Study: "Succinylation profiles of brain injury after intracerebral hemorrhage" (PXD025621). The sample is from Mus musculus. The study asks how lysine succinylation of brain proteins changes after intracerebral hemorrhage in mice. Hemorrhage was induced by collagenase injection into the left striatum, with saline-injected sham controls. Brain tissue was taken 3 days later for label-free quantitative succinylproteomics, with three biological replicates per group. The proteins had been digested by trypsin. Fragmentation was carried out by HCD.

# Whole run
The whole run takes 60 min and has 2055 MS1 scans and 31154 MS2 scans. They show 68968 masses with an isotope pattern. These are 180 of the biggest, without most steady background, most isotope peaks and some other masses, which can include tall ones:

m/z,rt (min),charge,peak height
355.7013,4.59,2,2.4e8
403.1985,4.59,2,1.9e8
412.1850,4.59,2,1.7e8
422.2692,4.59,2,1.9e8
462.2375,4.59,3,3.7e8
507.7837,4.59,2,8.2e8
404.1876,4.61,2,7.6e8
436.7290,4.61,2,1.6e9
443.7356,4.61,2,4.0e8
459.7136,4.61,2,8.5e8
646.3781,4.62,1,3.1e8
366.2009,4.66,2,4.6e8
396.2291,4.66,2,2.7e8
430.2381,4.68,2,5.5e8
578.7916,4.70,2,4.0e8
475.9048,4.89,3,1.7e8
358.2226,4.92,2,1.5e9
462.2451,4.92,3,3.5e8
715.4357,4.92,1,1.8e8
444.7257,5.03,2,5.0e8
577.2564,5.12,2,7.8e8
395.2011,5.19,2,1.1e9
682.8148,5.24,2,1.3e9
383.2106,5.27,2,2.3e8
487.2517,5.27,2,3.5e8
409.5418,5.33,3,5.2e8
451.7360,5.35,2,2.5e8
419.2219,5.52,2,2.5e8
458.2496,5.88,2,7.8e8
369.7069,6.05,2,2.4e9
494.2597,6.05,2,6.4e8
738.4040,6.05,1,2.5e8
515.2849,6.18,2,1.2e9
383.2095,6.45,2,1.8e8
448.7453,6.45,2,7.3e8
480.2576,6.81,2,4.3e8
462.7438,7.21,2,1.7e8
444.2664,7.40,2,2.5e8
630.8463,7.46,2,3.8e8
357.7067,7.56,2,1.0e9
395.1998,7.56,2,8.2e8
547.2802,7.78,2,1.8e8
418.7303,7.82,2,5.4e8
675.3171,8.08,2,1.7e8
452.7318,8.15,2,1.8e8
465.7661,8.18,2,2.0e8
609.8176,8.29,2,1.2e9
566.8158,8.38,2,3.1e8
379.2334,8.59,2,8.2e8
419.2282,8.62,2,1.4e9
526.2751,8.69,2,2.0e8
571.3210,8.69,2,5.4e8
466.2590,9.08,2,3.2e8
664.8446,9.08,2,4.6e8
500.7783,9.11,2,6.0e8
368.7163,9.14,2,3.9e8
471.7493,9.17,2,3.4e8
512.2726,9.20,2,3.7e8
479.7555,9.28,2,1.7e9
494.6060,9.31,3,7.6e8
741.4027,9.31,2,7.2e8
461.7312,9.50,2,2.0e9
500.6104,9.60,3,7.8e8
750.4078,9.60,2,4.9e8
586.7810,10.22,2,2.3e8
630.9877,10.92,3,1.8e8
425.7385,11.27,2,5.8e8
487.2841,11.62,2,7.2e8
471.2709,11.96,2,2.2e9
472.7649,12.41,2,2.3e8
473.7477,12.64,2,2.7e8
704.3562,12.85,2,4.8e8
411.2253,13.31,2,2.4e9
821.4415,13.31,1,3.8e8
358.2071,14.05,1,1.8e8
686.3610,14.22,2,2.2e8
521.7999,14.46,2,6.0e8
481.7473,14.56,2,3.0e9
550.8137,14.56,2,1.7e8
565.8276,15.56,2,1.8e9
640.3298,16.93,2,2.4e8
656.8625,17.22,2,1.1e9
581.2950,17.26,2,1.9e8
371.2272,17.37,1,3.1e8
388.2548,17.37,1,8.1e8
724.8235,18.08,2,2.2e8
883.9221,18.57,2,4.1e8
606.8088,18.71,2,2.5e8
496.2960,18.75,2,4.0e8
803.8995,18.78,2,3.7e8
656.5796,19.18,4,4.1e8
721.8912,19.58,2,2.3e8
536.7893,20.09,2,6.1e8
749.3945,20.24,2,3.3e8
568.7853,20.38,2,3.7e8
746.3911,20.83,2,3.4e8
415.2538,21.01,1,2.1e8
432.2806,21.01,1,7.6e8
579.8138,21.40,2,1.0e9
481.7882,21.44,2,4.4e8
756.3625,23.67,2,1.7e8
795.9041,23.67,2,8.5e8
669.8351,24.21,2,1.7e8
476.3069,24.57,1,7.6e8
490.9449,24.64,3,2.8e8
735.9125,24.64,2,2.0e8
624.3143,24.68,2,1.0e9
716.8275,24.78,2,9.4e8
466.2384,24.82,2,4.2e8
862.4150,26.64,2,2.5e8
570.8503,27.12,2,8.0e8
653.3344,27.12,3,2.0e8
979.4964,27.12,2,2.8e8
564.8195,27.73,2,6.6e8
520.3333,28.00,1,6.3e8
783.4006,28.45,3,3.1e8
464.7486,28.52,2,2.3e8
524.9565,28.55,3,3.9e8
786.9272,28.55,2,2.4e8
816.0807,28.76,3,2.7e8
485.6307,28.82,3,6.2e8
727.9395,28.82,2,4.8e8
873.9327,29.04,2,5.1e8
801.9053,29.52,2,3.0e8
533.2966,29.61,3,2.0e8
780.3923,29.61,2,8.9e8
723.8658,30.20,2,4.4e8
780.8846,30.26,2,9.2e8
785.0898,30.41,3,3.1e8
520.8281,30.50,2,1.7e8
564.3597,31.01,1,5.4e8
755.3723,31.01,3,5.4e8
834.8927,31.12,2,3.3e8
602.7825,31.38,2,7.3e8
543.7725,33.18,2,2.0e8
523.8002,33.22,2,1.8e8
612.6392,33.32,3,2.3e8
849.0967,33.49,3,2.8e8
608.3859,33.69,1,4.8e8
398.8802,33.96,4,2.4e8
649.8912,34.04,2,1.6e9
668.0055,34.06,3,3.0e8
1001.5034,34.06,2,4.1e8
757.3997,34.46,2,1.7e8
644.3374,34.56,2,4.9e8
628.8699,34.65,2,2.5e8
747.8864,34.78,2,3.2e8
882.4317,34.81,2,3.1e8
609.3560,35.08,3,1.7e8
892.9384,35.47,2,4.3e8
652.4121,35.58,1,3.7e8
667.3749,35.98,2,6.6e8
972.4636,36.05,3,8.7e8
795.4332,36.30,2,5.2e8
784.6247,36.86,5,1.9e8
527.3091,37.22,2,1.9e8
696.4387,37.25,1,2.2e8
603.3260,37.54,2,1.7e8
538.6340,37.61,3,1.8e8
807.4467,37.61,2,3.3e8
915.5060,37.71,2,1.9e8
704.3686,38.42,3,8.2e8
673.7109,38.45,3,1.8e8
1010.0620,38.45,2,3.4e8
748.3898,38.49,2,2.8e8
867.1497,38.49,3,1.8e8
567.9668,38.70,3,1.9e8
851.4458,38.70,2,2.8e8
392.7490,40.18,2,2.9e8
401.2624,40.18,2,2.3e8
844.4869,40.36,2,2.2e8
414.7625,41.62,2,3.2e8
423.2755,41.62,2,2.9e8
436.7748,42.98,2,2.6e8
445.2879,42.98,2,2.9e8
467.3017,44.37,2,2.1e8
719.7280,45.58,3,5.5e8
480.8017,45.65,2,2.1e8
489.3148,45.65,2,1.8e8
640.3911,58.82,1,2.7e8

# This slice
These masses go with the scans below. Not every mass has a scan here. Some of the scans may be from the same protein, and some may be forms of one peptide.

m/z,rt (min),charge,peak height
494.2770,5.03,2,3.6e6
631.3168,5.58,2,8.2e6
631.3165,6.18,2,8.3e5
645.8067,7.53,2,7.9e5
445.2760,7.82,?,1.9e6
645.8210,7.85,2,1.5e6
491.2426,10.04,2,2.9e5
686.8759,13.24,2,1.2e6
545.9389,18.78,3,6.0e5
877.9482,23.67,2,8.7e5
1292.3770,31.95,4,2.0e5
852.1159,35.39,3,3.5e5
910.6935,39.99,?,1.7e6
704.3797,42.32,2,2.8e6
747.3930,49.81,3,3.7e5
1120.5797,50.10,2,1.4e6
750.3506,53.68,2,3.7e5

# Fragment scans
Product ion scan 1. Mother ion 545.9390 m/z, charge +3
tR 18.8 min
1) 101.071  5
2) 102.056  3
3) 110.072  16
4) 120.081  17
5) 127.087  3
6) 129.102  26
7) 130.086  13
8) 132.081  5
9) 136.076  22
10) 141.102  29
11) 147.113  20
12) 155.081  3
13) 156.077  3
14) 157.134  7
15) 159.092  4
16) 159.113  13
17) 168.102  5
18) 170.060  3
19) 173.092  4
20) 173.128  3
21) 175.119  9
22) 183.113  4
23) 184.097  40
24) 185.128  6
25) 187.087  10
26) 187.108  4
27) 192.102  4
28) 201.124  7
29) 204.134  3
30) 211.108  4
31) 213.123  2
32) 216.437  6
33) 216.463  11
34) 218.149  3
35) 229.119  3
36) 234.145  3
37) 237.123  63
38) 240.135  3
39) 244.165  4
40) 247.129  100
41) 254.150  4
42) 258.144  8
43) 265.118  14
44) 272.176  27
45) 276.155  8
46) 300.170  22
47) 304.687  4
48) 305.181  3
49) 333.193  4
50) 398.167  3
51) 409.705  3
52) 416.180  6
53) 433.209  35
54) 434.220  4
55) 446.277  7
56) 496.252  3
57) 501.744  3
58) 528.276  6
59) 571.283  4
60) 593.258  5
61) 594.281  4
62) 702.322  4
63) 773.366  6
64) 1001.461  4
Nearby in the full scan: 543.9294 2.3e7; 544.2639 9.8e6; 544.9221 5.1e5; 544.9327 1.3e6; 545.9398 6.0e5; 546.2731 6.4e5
ID: TYLASVK[+100.0160]AMHEASK
Est. probability: 99%
Ions assigned: a2 237.123; y1-H2O 129.102; Y immonium 136.076; y1 147.113; H immonium 110.072; b2 265.118; y1-NH3 130.086; internal-ASV 258.144; y7 773.366; y10^2+ 594.281; y4 434.220; y8 1001.461; y5 571.283; y6 702.322; y2 234.145; E immonium 102.056; internal-ASV-H2O 240.135; y3 305.181

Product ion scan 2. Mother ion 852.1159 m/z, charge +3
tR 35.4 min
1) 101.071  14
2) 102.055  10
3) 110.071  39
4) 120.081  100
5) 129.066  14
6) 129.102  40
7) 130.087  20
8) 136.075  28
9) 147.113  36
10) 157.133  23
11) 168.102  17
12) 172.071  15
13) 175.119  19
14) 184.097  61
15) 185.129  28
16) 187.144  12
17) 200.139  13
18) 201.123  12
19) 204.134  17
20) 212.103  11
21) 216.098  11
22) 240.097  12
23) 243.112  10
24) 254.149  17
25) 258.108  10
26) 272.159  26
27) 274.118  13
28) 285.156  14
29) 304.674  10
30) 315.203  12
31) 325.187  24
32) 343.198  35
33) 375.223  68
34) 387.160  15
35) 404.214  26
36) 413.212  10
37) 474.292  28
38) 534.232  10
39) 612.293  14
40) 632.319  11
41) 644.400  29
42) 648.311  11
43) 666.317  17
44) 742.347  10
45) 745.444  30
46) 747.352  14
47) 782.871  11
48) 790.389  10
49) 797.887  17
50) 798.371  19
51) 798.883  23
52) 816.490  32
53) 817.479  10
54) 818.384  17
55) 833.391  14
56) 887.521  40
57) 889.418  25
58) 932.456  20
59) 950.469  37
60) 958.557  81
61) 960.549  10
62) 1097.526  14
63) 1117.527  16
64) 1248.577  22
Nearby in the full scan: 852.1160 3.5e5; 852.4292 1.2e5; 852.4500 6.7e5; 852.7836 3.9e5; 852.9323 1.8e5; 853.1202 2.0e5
ID: EQASHLGGAVFSGAGNIAAATGLVK[+100.0160]K
Est. probability: 99%
Ions assigned: F immonium 120.081; y9 958.557; y2 375.223; y1-H2O 129.102; y8 887.521; H immonium 110.071; b10 950.469; y1 147.113; internal-ATGL 343.198; y7 816.490; y6 745.444; y5 644.400; internal-IA 185.129; y3 474.292; internal-TGL 272.159; b17^2+ 798.883; internal-IA-CO 157.133; b10-H2O 932.456; y1-NH3 130.087; b6 666.317; internal-TGL-H2O 254.149; internal-GN 172.071; b13-H2O^2+ 612.293; b11 1097.526; internal-GA 129.066; b9-H2O 833.391; internal-GNI 285.156; Q immonium 101.071; b2-H2O 240.097; internal-SGA 216.098; b6-H2O 648.311; a1 102.055; b16^2+ 742.347; b2 258.108

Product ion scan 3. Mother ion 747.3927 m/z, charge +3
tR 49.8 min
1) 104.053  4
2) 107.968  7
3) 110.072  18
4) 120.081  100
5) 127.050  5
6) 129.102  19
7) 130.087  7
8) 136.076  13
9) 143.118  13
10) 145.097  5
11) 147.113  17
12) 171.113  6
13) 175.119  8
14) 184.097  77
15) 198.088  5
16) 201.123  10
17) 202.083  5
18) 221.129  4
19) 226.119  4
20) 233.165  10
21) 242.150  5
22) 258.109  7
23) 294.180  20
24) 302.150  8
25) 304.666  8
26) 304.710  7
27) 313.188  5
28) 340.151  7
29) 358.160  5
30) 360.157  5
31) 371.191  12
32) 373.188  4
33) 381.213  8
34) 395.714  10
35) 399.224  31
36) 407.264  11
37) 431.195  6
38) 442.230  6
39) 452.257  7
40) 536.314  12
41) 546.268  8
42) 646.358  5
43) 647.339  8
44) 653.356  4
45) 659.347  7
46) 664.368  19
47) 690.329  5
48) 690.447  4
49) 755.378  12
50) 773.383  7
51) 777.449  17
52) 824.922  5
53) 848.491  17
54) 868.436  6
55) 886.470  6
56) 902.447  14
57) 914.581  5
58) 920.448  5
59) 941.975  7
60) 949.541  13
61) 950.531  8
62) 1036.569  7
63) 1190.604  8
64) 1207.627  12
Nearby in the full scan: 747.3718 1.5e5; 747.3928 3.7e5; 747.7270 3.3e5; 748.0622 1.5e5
ID: GLK[+100.0160]MAATFIGNSTAIQELFK
Est. probability: 99%
Ions assigned: F immonium 120.081; b3 399.224; y2 294.180; y1-H2O 129.102; y5 664.368; y6 777.449; y1 147.113; y7 848.491; b8-H2O 902.447; a2 143.118; y8 949.541; y11 1207.627; internal-IQE 371.191; b7-H2O 755.378; y4 536.314; y3 407.264; y5-NH3 647.339; y11-NH3 1190.604; b3-H2O 381.213; y1-NH3 130.087; b7 773.383; y9 1036.569; internal-QE 258.109; internal-AIQE 442.230; b2 171.113; internal-K[+100.0160]MA 431.195; internal-AIQ 313.188; y5-H2O 646.358; internal-K[+100.0160]M 360.157; internal-NS 202.083; internal-IQ 242.150; b8 920.448; M immonium 104.053

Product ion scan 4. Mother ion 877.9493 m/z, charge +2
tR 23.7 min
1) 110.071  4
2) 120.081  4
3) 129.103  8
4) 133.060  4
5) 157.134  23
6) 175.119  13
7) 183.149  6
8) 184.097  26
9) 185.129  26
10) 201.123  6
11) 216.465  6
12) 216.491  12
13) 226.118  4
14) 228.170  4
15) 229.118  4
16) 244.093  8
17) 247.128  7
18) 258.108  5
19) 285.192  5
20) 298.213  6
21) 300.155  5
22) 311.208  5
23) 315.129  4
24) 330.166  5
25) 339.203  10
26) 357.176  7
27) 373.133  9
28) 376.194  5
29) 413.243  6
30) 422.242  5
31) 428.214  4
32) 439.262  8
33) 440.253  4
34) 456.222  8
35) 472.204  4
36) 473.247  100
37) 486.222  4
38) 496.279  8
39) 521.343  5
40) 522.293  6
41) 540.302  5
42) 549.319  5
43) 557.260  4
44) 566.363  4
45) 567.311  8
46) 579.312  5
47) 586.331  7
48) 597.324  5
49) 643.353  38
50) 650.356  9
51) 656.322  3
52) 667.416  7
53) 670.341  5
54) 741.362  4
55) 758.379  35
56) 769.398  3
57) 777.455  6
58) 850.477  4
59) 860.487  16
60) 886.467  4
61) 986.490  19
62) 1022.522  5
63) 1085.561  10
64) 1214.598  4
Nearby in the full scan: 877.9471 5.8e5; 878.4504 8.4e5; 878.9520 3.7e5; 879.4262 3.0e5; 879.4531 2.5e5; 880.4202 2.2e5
ID: ALIDQEVK[+100.0160]N[+0.9840]GIPSNR
Est. probability: 90%
Ions assigned: y4 473.247; y6 643.353; y7 758.379; b2 185.129; a2 157.134; y8 986.490; y1 175.119; y9 1085.561; internal-DQE 373.133; internal-DQ 244.093; y4-NH3 456.222; internal-IDQ 357.176; y5 586.331; b4 413.243; b3 298.213; internal-ID-CO 201.123; b6 670.341; internal-QE 258.108; y3 376.194; internal-ID 229.118; y10 1214.598; internal-IDQE 486.222; internal-DQEV 472.204

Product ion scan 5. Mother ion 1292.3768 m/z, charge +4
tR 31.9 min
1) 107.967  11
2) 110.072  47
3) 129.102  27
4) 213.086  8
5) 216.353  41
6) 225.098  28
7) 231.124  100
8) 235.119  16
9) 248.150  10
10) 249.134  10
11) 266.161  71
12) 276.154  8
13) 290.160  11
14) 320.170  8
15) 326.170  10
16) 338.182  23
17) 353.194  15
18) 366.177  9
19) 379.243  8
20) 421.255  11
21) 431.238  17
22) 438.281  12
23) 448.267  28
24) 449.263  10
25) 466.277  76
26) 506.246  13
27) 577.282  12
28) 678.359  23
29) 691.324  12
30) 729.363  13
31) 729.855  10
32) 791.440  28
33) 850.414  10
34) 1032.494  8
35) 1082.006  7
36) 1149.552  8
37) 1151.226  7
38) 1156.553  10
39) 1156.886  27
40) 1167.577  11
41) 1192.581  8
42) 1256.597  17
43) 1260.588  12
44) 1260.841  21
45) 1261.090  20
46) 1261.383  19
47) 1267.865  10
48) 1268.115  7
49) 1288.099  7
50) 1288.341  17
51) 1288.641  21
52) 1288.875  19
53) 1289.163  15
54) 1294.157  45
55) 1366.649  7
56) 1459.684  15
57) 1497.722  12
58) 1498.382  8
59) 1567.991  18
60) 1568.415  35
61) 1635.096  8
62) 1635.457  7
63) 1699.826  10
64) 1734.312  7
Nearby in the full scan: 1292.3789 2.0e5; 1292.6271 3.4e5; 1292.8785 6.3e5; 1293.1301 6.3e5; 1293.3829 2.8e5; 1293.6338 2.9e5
ID: unidentified

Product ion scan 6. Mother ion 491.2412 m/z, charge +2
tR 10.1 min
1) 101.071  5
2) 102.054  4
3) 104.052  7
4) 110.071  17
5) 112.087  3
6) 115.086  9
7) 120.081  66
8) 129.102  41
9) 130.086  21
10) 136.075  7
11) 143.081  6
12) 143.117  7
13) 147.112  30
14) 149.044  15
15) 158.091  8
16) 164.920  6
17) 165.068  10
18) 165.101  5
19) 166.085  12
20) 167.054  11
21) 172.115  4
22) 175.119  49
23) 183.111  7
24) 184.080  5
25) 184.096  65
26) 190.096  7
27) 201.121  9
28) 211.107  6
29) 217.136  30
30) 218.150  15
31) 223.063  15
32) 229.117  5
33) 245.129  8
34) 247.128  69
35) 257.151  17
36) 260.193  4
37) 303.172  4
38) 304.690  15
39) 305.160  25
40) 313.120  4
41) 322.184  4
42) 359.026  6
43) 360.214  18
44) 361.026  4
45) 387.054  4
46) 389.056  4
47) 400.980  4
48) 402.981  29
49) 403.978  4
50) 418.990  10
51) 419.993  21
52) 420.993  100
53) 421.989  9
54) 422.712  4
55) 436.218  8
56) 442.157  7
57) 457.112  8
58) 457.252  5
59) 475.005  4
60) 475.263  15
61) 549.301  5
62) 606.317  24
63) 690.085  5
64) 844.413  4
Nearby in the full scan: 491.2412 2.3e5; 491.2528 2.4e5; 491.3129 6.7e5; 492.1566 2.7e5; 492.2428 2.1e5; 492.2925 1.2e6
ID: M[+15.9949]K[+100.0160]GLSMAK
Est. probability: 40%
Other candidates: anything else [60%]
Ions assigned: y1-H2O 129.102; y1 147.112; y6 606.317; y1-NH3 130.086; y2 218.150; y2-NH3 201.121; y4 436.218; M immonium 104.052; y5 549.301

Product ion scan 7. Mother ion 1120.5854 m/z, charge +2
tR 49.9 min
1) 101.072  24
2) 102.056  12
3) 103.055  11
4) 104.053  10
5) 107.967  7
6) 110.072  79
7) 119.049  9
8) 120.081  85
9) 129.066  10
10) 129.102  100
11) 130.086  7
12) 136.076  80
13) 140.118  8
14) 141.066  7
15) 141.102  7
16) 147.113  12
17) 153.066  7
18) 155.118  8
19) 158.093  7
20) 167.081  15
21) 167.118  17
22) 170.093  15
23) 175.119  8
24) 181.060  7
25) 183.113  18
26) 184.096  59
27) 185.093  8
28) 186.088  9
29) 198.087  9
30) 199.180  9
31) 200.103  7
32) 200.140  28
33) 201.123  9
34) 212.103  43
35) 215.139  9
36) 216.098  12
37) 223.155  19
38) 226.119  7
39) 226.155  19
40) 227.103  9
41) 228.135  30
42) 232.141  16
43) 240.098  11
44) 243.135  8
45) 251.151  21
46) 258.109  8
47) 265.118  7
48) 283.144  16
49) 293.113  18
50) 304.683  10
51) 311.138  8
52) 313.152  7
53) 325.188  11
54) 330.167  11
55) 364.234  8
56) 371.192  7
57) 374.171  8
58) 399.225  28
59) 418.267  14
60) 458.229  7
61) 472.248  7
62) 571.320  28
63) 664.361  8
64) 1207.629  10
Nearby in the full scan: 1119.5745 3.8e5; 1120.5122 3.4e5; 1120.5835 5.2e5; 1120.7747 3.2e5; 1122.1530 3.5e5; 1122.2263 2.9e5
The same neutral mass as scan 3, at another charge and at about the same time. Recurring here: scan 3's b3, y1, y5 and y11.
ID: GLK[+100.0160]MAATFIGNSTAIQELFK
Est. probability: 55%
Other candidates: GLKMAATFIGNSTAIQELFK[+100.0160] [5%]; anything else [40%]
The doubt is over which residue is modified.
Ions assigned for the first candidate: y1-H2O 129.102; F immonium 120.081; b3 399.225; Q immonium 101.072; y1 147.113; E immonium 102.056; y11 1207.629; M immonium 104.053; y5 664.361; y1-NH3 130.086

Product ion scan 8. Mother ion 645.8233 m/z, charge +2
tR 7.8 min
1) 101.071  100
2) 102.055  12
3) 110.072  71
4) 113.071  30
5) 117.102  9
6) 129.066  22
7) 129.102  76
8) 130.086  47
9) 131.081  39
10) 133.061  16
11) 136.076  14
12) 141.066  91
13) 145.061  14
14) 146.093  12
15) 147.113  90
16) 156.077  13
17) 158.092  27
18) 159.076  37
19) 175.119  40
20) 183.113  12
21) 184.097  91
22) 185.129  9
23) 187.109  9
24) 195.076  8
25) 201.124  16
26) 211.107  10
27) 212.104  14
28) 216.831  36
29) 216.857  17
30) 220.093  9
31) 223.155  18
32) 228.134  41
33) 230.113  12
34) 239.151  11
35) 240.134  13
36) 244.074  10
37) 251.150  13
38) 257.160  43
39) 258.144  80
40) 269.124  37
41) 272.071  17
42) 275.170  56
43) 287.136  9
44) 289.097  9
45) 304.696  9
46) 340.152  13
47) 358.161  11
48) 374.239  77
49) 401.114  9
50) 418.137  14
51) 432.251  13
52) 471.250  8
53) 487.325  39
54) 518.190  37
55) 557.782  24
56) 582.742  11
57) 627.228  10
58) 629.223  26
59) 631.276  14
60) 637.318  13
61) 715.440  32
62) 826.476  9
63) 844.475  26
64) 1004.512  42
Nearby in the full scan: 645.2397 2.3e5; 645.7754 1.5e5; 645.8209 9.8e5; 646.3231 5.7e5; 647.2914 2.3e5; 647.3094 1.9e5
ID: GTQC[+57.0215]EK[+100.0160]IVQK
Est. probability: 99%
Ions assigned: Q immonium 101.071; b2-H2O 141.066; y1 147.113; y2-NH3 258.144; y3 374.239; y1-H2O 129.102; y2 275.170; y1-NH3 130.086; y2-H2O 257.160; y7 1004.512; internal-VQ 228.134; y4 487.325; a2 131.081; b3-H2O 269.124; b2 159.076; internal-C[+57.0215]EK[+100.0160] 518.190; y5 715.440; y6 844.475; y8-H2O^2+ 557.782; internal-TQ-H2O 212.104; internal-QC[+57.0215]E 418.137; internal-C[+57.0215]EK[+100.0160]I 631.276; internal-EK[+100.0160]-H2O 340.152; p-NH3^2+ 637.318; internal-TQ 230.113; E immonium 102.055; internal-EK[+100.0160] 358.161; b3 287.136; internal-QC[+57.0215] 289.097; y6-H2O 826.476

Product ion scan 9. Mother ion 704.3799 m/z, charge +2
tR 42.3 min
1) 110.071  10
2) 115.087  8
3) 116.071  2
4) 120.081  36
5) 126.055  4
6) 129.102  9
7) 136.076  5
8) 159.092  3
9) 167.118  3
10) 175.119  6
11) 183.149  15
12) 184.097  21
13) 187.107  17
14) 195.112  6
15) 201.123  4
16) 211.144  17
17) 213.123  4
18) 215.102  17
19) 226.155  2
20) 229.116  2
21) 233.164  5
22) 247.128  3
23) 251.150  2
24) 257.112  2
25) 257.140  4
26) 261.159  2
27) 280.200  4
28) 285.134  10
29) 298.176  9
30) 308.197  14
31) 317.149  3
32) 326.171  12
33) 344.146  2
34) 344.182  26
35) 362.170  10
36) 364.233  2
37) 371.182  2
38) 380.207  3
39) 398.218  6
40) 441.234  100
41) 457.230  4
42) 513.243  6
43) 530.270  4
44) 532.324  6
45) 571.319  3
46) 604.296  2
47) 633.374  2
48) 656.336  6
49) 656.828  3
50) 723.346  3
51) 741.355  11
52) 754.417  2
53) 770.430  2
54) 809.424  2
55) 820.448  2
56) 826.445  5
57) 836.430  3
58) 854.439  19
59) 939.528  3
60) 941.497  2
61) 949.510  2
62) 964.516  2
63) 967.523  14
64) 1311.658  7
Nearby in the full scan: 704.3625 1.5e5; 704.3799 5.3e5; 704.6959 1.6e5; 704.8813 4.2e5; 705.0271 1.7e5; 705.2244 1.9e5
ID: HFIDK[+100.0160]LLPPID
Est. probability: 99%
Ions assigned: y4 441.234; F immonium 120.081; y3 344.182; b6 854.439; internal-LP 211.144; internal-LP-CO 183.149; internal-LPP 308.197; b7 967.523; y3-H2O 326.171; b5 741.355; b2 285.134; H immonium 110.071; internal-PP 195.112; b3 398.218; b4 513.243; internal-FI-CO 233.164; a6 826.445; a2 257.140; internal-IDK[+100.0160] 457.230; y2 247.128; b3-H2O 380.207; a7 939.528; b5-H2O 723.346; internal-PP-CO 167.118; b6-H2O 836.430; internal-DK[+100.0160] 344.146; b7-H2O 949.510; b5^2+ 371.182; y2-H2O 229.116; internal-FIDK[+100.0160] 604.296; internal-FI 261.159

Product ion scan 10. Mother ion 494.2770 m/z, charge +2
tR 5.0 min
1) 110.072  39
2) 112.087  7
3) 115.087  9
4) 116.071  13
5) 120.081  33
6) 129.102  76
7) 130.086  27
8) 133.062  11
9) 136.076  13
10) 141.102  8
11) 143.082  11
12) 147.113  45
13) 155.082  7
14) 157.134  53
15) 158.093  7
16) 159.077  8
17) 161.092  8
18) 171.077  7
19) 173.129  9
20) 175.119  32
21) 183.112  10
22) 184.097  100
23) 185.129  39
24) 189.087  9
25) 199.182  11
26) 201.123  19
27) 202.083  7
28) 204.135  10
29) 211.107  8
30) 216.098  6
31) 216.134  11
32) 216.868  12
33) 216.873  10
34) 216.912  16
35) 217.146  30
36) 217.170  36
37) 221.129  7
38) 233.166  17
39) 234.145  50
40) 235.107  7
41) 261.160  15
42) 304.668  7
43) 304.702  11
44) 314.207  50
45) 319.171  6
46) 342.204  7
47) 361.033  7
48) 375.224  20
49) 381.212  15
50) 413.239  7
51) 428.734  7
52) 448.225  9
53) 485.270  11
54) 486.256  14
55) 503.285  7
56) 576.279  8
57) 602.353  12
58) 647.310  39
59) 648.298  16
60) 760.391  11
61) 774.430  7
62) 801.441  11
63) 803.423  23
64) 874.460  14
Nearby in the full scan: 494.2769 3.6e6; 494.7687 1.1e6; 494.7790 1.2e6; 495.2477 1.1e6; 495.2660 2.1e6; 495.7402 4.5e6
ID: IASNVQK[+100.0160]K
Est. probability: 99%
Ions assigned: y1-H2O 129.102; a2 157.134; y1 147.113; b2 185.129; y1-NH3 130.086; y6 803.423; y2 375.224; y7 874.460; y3-NH3 486.256; y4 602.353; b5 485.270; y7-H2O^2+ 428.734; y3 503.285

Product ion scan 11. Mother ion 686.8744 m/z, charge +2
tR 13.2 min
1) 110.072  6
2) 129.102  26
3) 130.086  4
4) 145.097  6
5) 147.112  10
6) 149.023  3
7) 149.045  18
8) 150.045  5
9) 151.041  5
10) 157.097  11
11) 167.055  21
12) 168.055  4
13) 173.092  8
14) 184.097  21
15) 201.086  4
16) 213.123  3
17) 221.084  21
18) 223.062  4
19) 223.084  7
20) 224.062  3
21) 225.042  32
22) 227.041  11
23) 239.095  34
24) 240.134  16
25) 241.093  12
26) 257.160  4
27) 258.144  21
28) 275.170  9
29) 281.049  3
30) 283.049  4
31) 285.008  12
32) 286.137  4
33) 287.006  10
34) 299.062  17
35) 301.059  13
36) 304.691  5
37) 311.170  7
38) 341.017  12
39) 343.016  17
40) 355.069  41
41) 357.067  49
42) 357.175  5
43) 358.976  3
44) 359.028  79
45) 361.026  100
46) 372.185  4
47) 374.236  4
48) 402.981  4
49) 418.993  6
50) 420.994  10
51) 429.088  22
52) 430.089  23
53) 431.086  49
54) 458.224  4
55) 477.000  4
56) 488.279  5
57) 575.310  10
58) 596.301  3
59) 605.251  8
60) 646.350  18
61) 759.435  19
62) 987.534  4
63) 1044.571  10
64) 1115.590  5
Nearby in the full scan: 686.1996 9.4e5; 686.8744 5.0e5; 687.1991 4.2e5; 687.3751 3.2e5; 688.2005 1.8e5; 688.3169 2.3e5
ID: GVTAGK[+100.0160]IASNVQK
Est. probability: 99%
Ions assigned: a2 129.102; b3 258.144; y7 759.435; y6 646.350; b3-H2O 240.134; b2 157.097; y5 575.310; y1 147.112; y9 1044.571; y2 275.170; b4-H2O 311.170; y4 488.279; y10 1115.590; y2-H2O 257.160; y1-NH3 130.086; y3 374.236; y8 987.534; b6-H2O 596.301

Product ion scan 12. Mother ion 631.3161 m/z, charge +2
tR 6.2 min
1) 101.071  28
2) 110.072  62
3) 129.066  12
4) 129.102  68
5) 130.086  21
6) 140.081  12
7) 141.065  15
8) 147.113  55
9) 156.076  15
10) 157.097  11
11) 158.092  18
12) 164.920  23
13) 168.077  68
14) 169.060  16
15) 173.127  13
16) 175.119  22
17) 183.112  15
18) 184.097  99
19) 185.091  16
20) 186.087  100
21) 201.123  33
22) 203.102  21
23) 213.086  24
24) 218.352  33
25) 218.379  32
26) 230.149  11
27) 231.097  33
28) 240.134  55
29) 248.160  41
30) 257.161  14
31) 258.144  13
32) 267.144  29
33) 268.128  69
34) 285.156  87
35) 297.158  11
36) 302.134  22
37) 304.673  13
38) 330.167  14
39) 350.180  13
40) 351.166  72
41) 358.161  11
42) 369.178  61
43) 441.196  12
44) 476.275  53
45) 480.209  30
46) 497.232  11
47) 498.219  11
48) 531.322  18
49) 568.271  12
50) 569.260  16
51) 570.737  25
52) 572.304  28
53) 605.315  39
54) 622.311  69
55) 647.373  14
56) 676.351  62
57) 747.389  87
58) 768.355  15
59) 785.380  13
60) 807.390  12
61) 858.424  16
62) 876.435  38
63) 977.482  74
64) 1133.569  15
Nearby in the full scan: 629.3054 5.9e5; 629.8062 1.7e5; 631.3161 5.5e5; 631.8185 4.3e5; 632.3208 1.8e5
ID: QGVTEAAEK[+100.0160]TK
Est. probability: 99%
Ions assigned: b2 186.087; b3 285.156; y6 747.389; y8 977.482; b3-NH3 268.128; p-H2O^2+ 622.311; y1-H2O 129.102; b2-H2O 168.077; y5 676.351; b4-NH3 369.178; internal-GVT-H2O 240.134; y1 147.113; y3 476.275; y2 248.160; y4 605.315; y7 876.435; internal-TE 231.097; internal-VT 201.123; b3-H2O 267.144; a1 101.071; internal-TE-H2O 213.086; internal-TEA 302.134; y1-NH3 130.086; internal-TE-CO 203.102; a2 158.092; b2-NH3 169.060; y7-H2O 858.424; b6-NH3 569.260; b8-H2O 768.355; internal-VT-H2O 183.112; y10 1133.569; a3 257.161; y5-NH3^2+ 330.167; internal-GVT 258.144; internal-VT-CO 173.127; b6-H2O 568.271; y2-H2O 230.149; b5-H2O 497.232; internal-EK[+100.0160] 358.161; b5-NH3 498.219; internal-GV 157.097

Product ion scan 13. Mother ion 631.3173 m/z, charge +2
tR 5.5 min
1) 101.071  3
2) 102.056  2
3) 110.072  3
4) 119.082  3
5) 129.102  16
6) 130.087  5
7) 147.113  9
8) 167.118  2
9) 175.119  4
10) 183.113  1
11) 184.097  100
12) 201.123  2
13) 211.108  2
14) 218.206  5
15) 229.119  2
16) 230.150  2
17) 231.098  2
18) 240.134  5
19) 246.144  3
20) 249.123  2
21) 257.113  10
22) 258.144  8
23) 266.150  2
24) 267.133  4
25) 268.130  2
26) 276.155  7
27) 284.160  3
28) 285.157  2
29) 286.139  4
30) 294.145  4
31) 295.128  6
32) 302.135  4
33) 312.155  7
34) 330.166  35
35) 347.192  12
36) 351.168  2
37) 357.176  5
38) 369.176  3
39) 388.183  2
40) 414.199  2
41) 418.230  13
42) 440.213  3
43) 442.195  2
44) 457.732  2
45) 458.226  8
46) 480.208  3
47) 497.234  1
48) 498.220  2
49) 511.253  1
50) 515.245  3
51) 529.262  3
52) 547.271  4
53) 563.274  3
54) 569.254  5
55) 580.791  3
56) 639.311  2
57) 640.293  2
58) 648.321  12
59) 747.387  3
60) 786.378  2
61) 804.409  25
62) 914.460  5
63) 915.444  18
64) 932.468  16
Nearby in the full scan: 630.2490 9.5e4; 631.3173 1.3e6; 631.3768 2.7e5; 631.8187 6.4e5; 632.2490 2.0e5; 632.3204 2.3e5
ID: TK[+100.0160]QGVTEAAEK
Est. probability: 99%
Ions assigned: b2 330.166; y8 804.409; b8 915.444; y9 932.468; y1-H2O 129.102; y4 418.230; y6 648.321; y3 347.192; y1 147.113; y2-H2O 258.144; b3 458.226; y2 276.155; b2-H2O 312.155; y1-NH3 130.087; y9-H2O 914.460; internal-K[+100.0160]Q 357.176; internal-TEA 302.135; y5 547.271; y5-H2O 529.262; Q immonium 101.071; b3-H2O 440.213; y7 747.387; y10^2+ 580.791; b4 515.245; internal-TE 231.098; b4-NH3 498.220; y9-H2O^2+ 457.732; internal-VT 201.123; internal-QGV 285.157; E immonium 102.056; internal-K[+100.0160]QG 414.199; b4-H2O 497.234; internal-VT-H2O 183.113

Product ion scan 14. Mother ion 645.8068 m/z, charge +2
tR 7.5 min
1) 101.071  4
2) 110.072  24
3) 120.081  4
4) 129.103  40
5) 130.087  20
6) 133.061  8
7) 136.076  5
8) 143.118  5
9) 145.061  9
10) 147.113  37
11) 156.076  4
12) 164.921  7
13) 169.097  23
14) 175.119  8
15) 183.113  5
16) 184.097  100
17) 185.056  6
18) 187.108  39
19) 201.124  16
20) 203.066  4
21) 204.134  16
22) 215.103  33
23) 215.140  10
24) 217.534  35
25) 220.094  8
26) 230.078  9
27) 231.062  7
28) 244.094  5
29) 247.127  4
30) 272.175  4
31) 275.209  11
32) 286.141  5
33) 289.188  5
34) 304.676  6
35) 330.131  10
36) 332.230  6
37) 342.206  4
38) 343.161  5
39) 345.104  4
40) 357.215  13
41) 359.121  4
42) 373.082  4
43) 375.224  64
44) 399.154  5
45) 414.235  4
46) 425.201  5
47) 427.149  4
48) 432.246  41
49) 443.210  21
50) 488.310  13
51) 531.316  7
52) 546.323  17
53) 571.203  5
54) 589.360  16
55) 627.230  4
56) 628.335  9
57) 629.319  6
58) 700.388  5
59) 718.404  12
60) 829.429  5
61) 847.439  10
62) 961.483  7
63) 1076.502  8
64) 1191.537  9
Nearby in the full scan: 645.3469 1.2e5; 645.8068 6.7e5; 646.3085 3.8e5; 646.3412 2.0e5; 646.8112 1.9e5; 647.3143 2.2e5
ID: VDDNEETIK[+100.0160]K
Est. probability: 99%
Ions assigned: y2 375.224; y1-H2O 129.103; a2 187.108; y1 147.113; b2 215.103; y1-NH3 130.087; y4 589.360; y2-H2O 357.215; y3 488.310; y5 718.404; y6 847.439; b3 330.131; y9 1191.537; y8 1076.502; y7 961.483; y6-H2O 829.429; y5-H2O 700.388; b4-NH3 427.149; internal-DNE 359.121; internal-DDN 345.104

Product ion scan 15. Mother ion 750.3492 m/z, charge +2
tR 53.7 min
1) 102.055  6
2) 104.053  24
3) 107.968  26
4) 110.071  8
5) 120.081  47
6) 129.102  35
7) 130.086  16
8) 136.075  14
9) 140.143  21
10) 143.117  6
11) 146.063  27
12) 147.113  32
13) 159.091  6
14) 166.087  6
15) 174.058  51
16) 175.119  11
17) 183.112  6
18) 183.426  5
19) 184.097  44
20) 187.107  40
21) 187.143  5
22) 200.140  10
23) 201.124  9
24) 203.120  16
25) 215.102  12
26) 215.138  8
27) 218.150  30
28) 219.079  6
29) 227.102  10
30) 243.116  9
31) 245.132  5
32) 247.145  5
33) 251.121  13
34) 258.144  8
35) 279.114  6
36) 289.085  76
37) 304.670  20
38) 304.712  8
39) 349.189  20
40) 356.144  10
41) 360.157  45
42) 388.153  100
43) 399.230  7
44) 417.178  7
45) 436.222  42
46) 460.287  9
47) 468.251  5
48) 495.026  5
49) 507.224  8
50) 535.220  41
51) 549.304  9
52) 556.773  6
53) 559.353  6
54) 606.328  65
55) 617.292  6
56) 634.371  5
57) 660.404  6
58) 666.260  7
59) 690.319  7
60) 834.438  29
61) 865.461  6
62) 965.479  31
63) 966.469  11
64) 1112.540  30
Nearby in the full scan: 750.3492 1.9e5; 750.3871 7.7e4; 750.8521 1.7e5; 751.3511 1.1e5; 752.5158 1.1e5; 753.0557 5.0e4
ID: [+42.0106]-MDVFMK[+100.0160]GLSMAK
Est. probability: 99%
Ions assigned: b3 388.153; b2 289.085; y6 606.328; b1 174.058; F immonium 120.081; a3 360.157; y4 436.222; b4 535.220; internal-DV-CO 187.107; y1-H2O 129.102; y1 147.113; y8 965.479; y2 218.150; y9 1112.540; y7 834.438; a1 146.063; M immonium 104.053; y3 349.189; y1-NH3 130.086; internal-FM-CO 251.121; internal-DV 215.102; y2-H2O 200.140; y2-NH3 201.124; y5 549.304; internal-GLS 258.144; a4 507.224; b5 666.260; internal-MK[+100.0160]G 417.178; internal-FM 279.114; y9^2+ 556.773; internal-SM 219.079; internal-VF 247.145

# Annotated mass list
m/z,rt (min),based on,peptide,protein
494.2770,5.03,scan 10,IASNVQK[+100.0160]K,Bin1
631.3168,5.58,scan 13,TK[+100.0160]QGVTEAAEK,Sncb (or a close relative)
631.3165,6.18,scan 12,QGVTEAAEK[+100.0160]TK,Sncb (or a close relative)
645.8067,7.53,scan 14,VDDNEETIK[+100.0160]K,Ak1
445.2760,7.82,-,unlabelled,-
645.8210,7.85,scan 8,GTQC[+57.0215]EK[+100.0160]IVQK,Ak1
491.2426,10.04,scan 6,M[+15.9949]K[+100.0160]GLSMAK (only a guess),"Sncb, if the peptide is right"
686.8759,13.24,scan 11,GVTAGK[+100.0160]IASNVQK,Bin1
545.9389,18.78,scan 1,TYLASVK[+100.0160]AMHEASK,Bin1
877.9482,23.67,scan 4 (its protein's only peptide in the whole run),ALIDQEVK[+100.0160]N[+0.9840]GIPSNR,Lypla1 (rests on one peptide)
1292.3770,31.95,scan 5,unlabelled,-
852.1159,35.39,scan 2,EQASHLGGAVFSGAGNIAAATGLVK[+100.0160]K,Sncb
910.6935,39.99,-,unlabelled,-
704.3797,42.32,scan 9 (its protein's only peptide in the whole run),HFIDK[+100.0160]LLPPID,Lypla1 (rests on one peptide)
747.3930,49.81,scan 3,GLK[+100.0160]MAATFIGNSTAIQELFK,Tubb4a
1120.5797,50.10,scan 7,GLK[+100.0160]MAATFIGNSTAIQELFK (uncertain),"Tubb4a, if the peptide is right"
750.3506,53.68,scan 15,[+42.0106]-MDVFMK[+100.0160]GLSMAK,Sncb

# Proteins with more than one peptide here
- Scans 1, 10 and 11: 3 peptides of Myc box-dependent-interacting protein 1 (Bin1, O08539). These scans cover residues 8-21 and 67-80 of its 588 residues.
- Scans 2, 12, 13 and 15: 4 peptides of Beta-synuclein (Sncb, Q91ZZ3). These scans cover residues 1-12, 22-34 and 60-85 of its 133 residues. 2 of the peptides could also come from a close relative. Scan 6 may belong here too.
- Scans 4 and 9: 2 peptides of Acyl-protein thioesterase 1 (Lypla1, P97823). These scans cover residues 98-112 and 220-230 of its 230 residues.
- Scans 8 and 14: 2 peptides of Adenylate kinase isoenzyme 1 (Ak1, Q9R0Y5). These scans cover residues 22-31 and 139-148 of its 194 residues.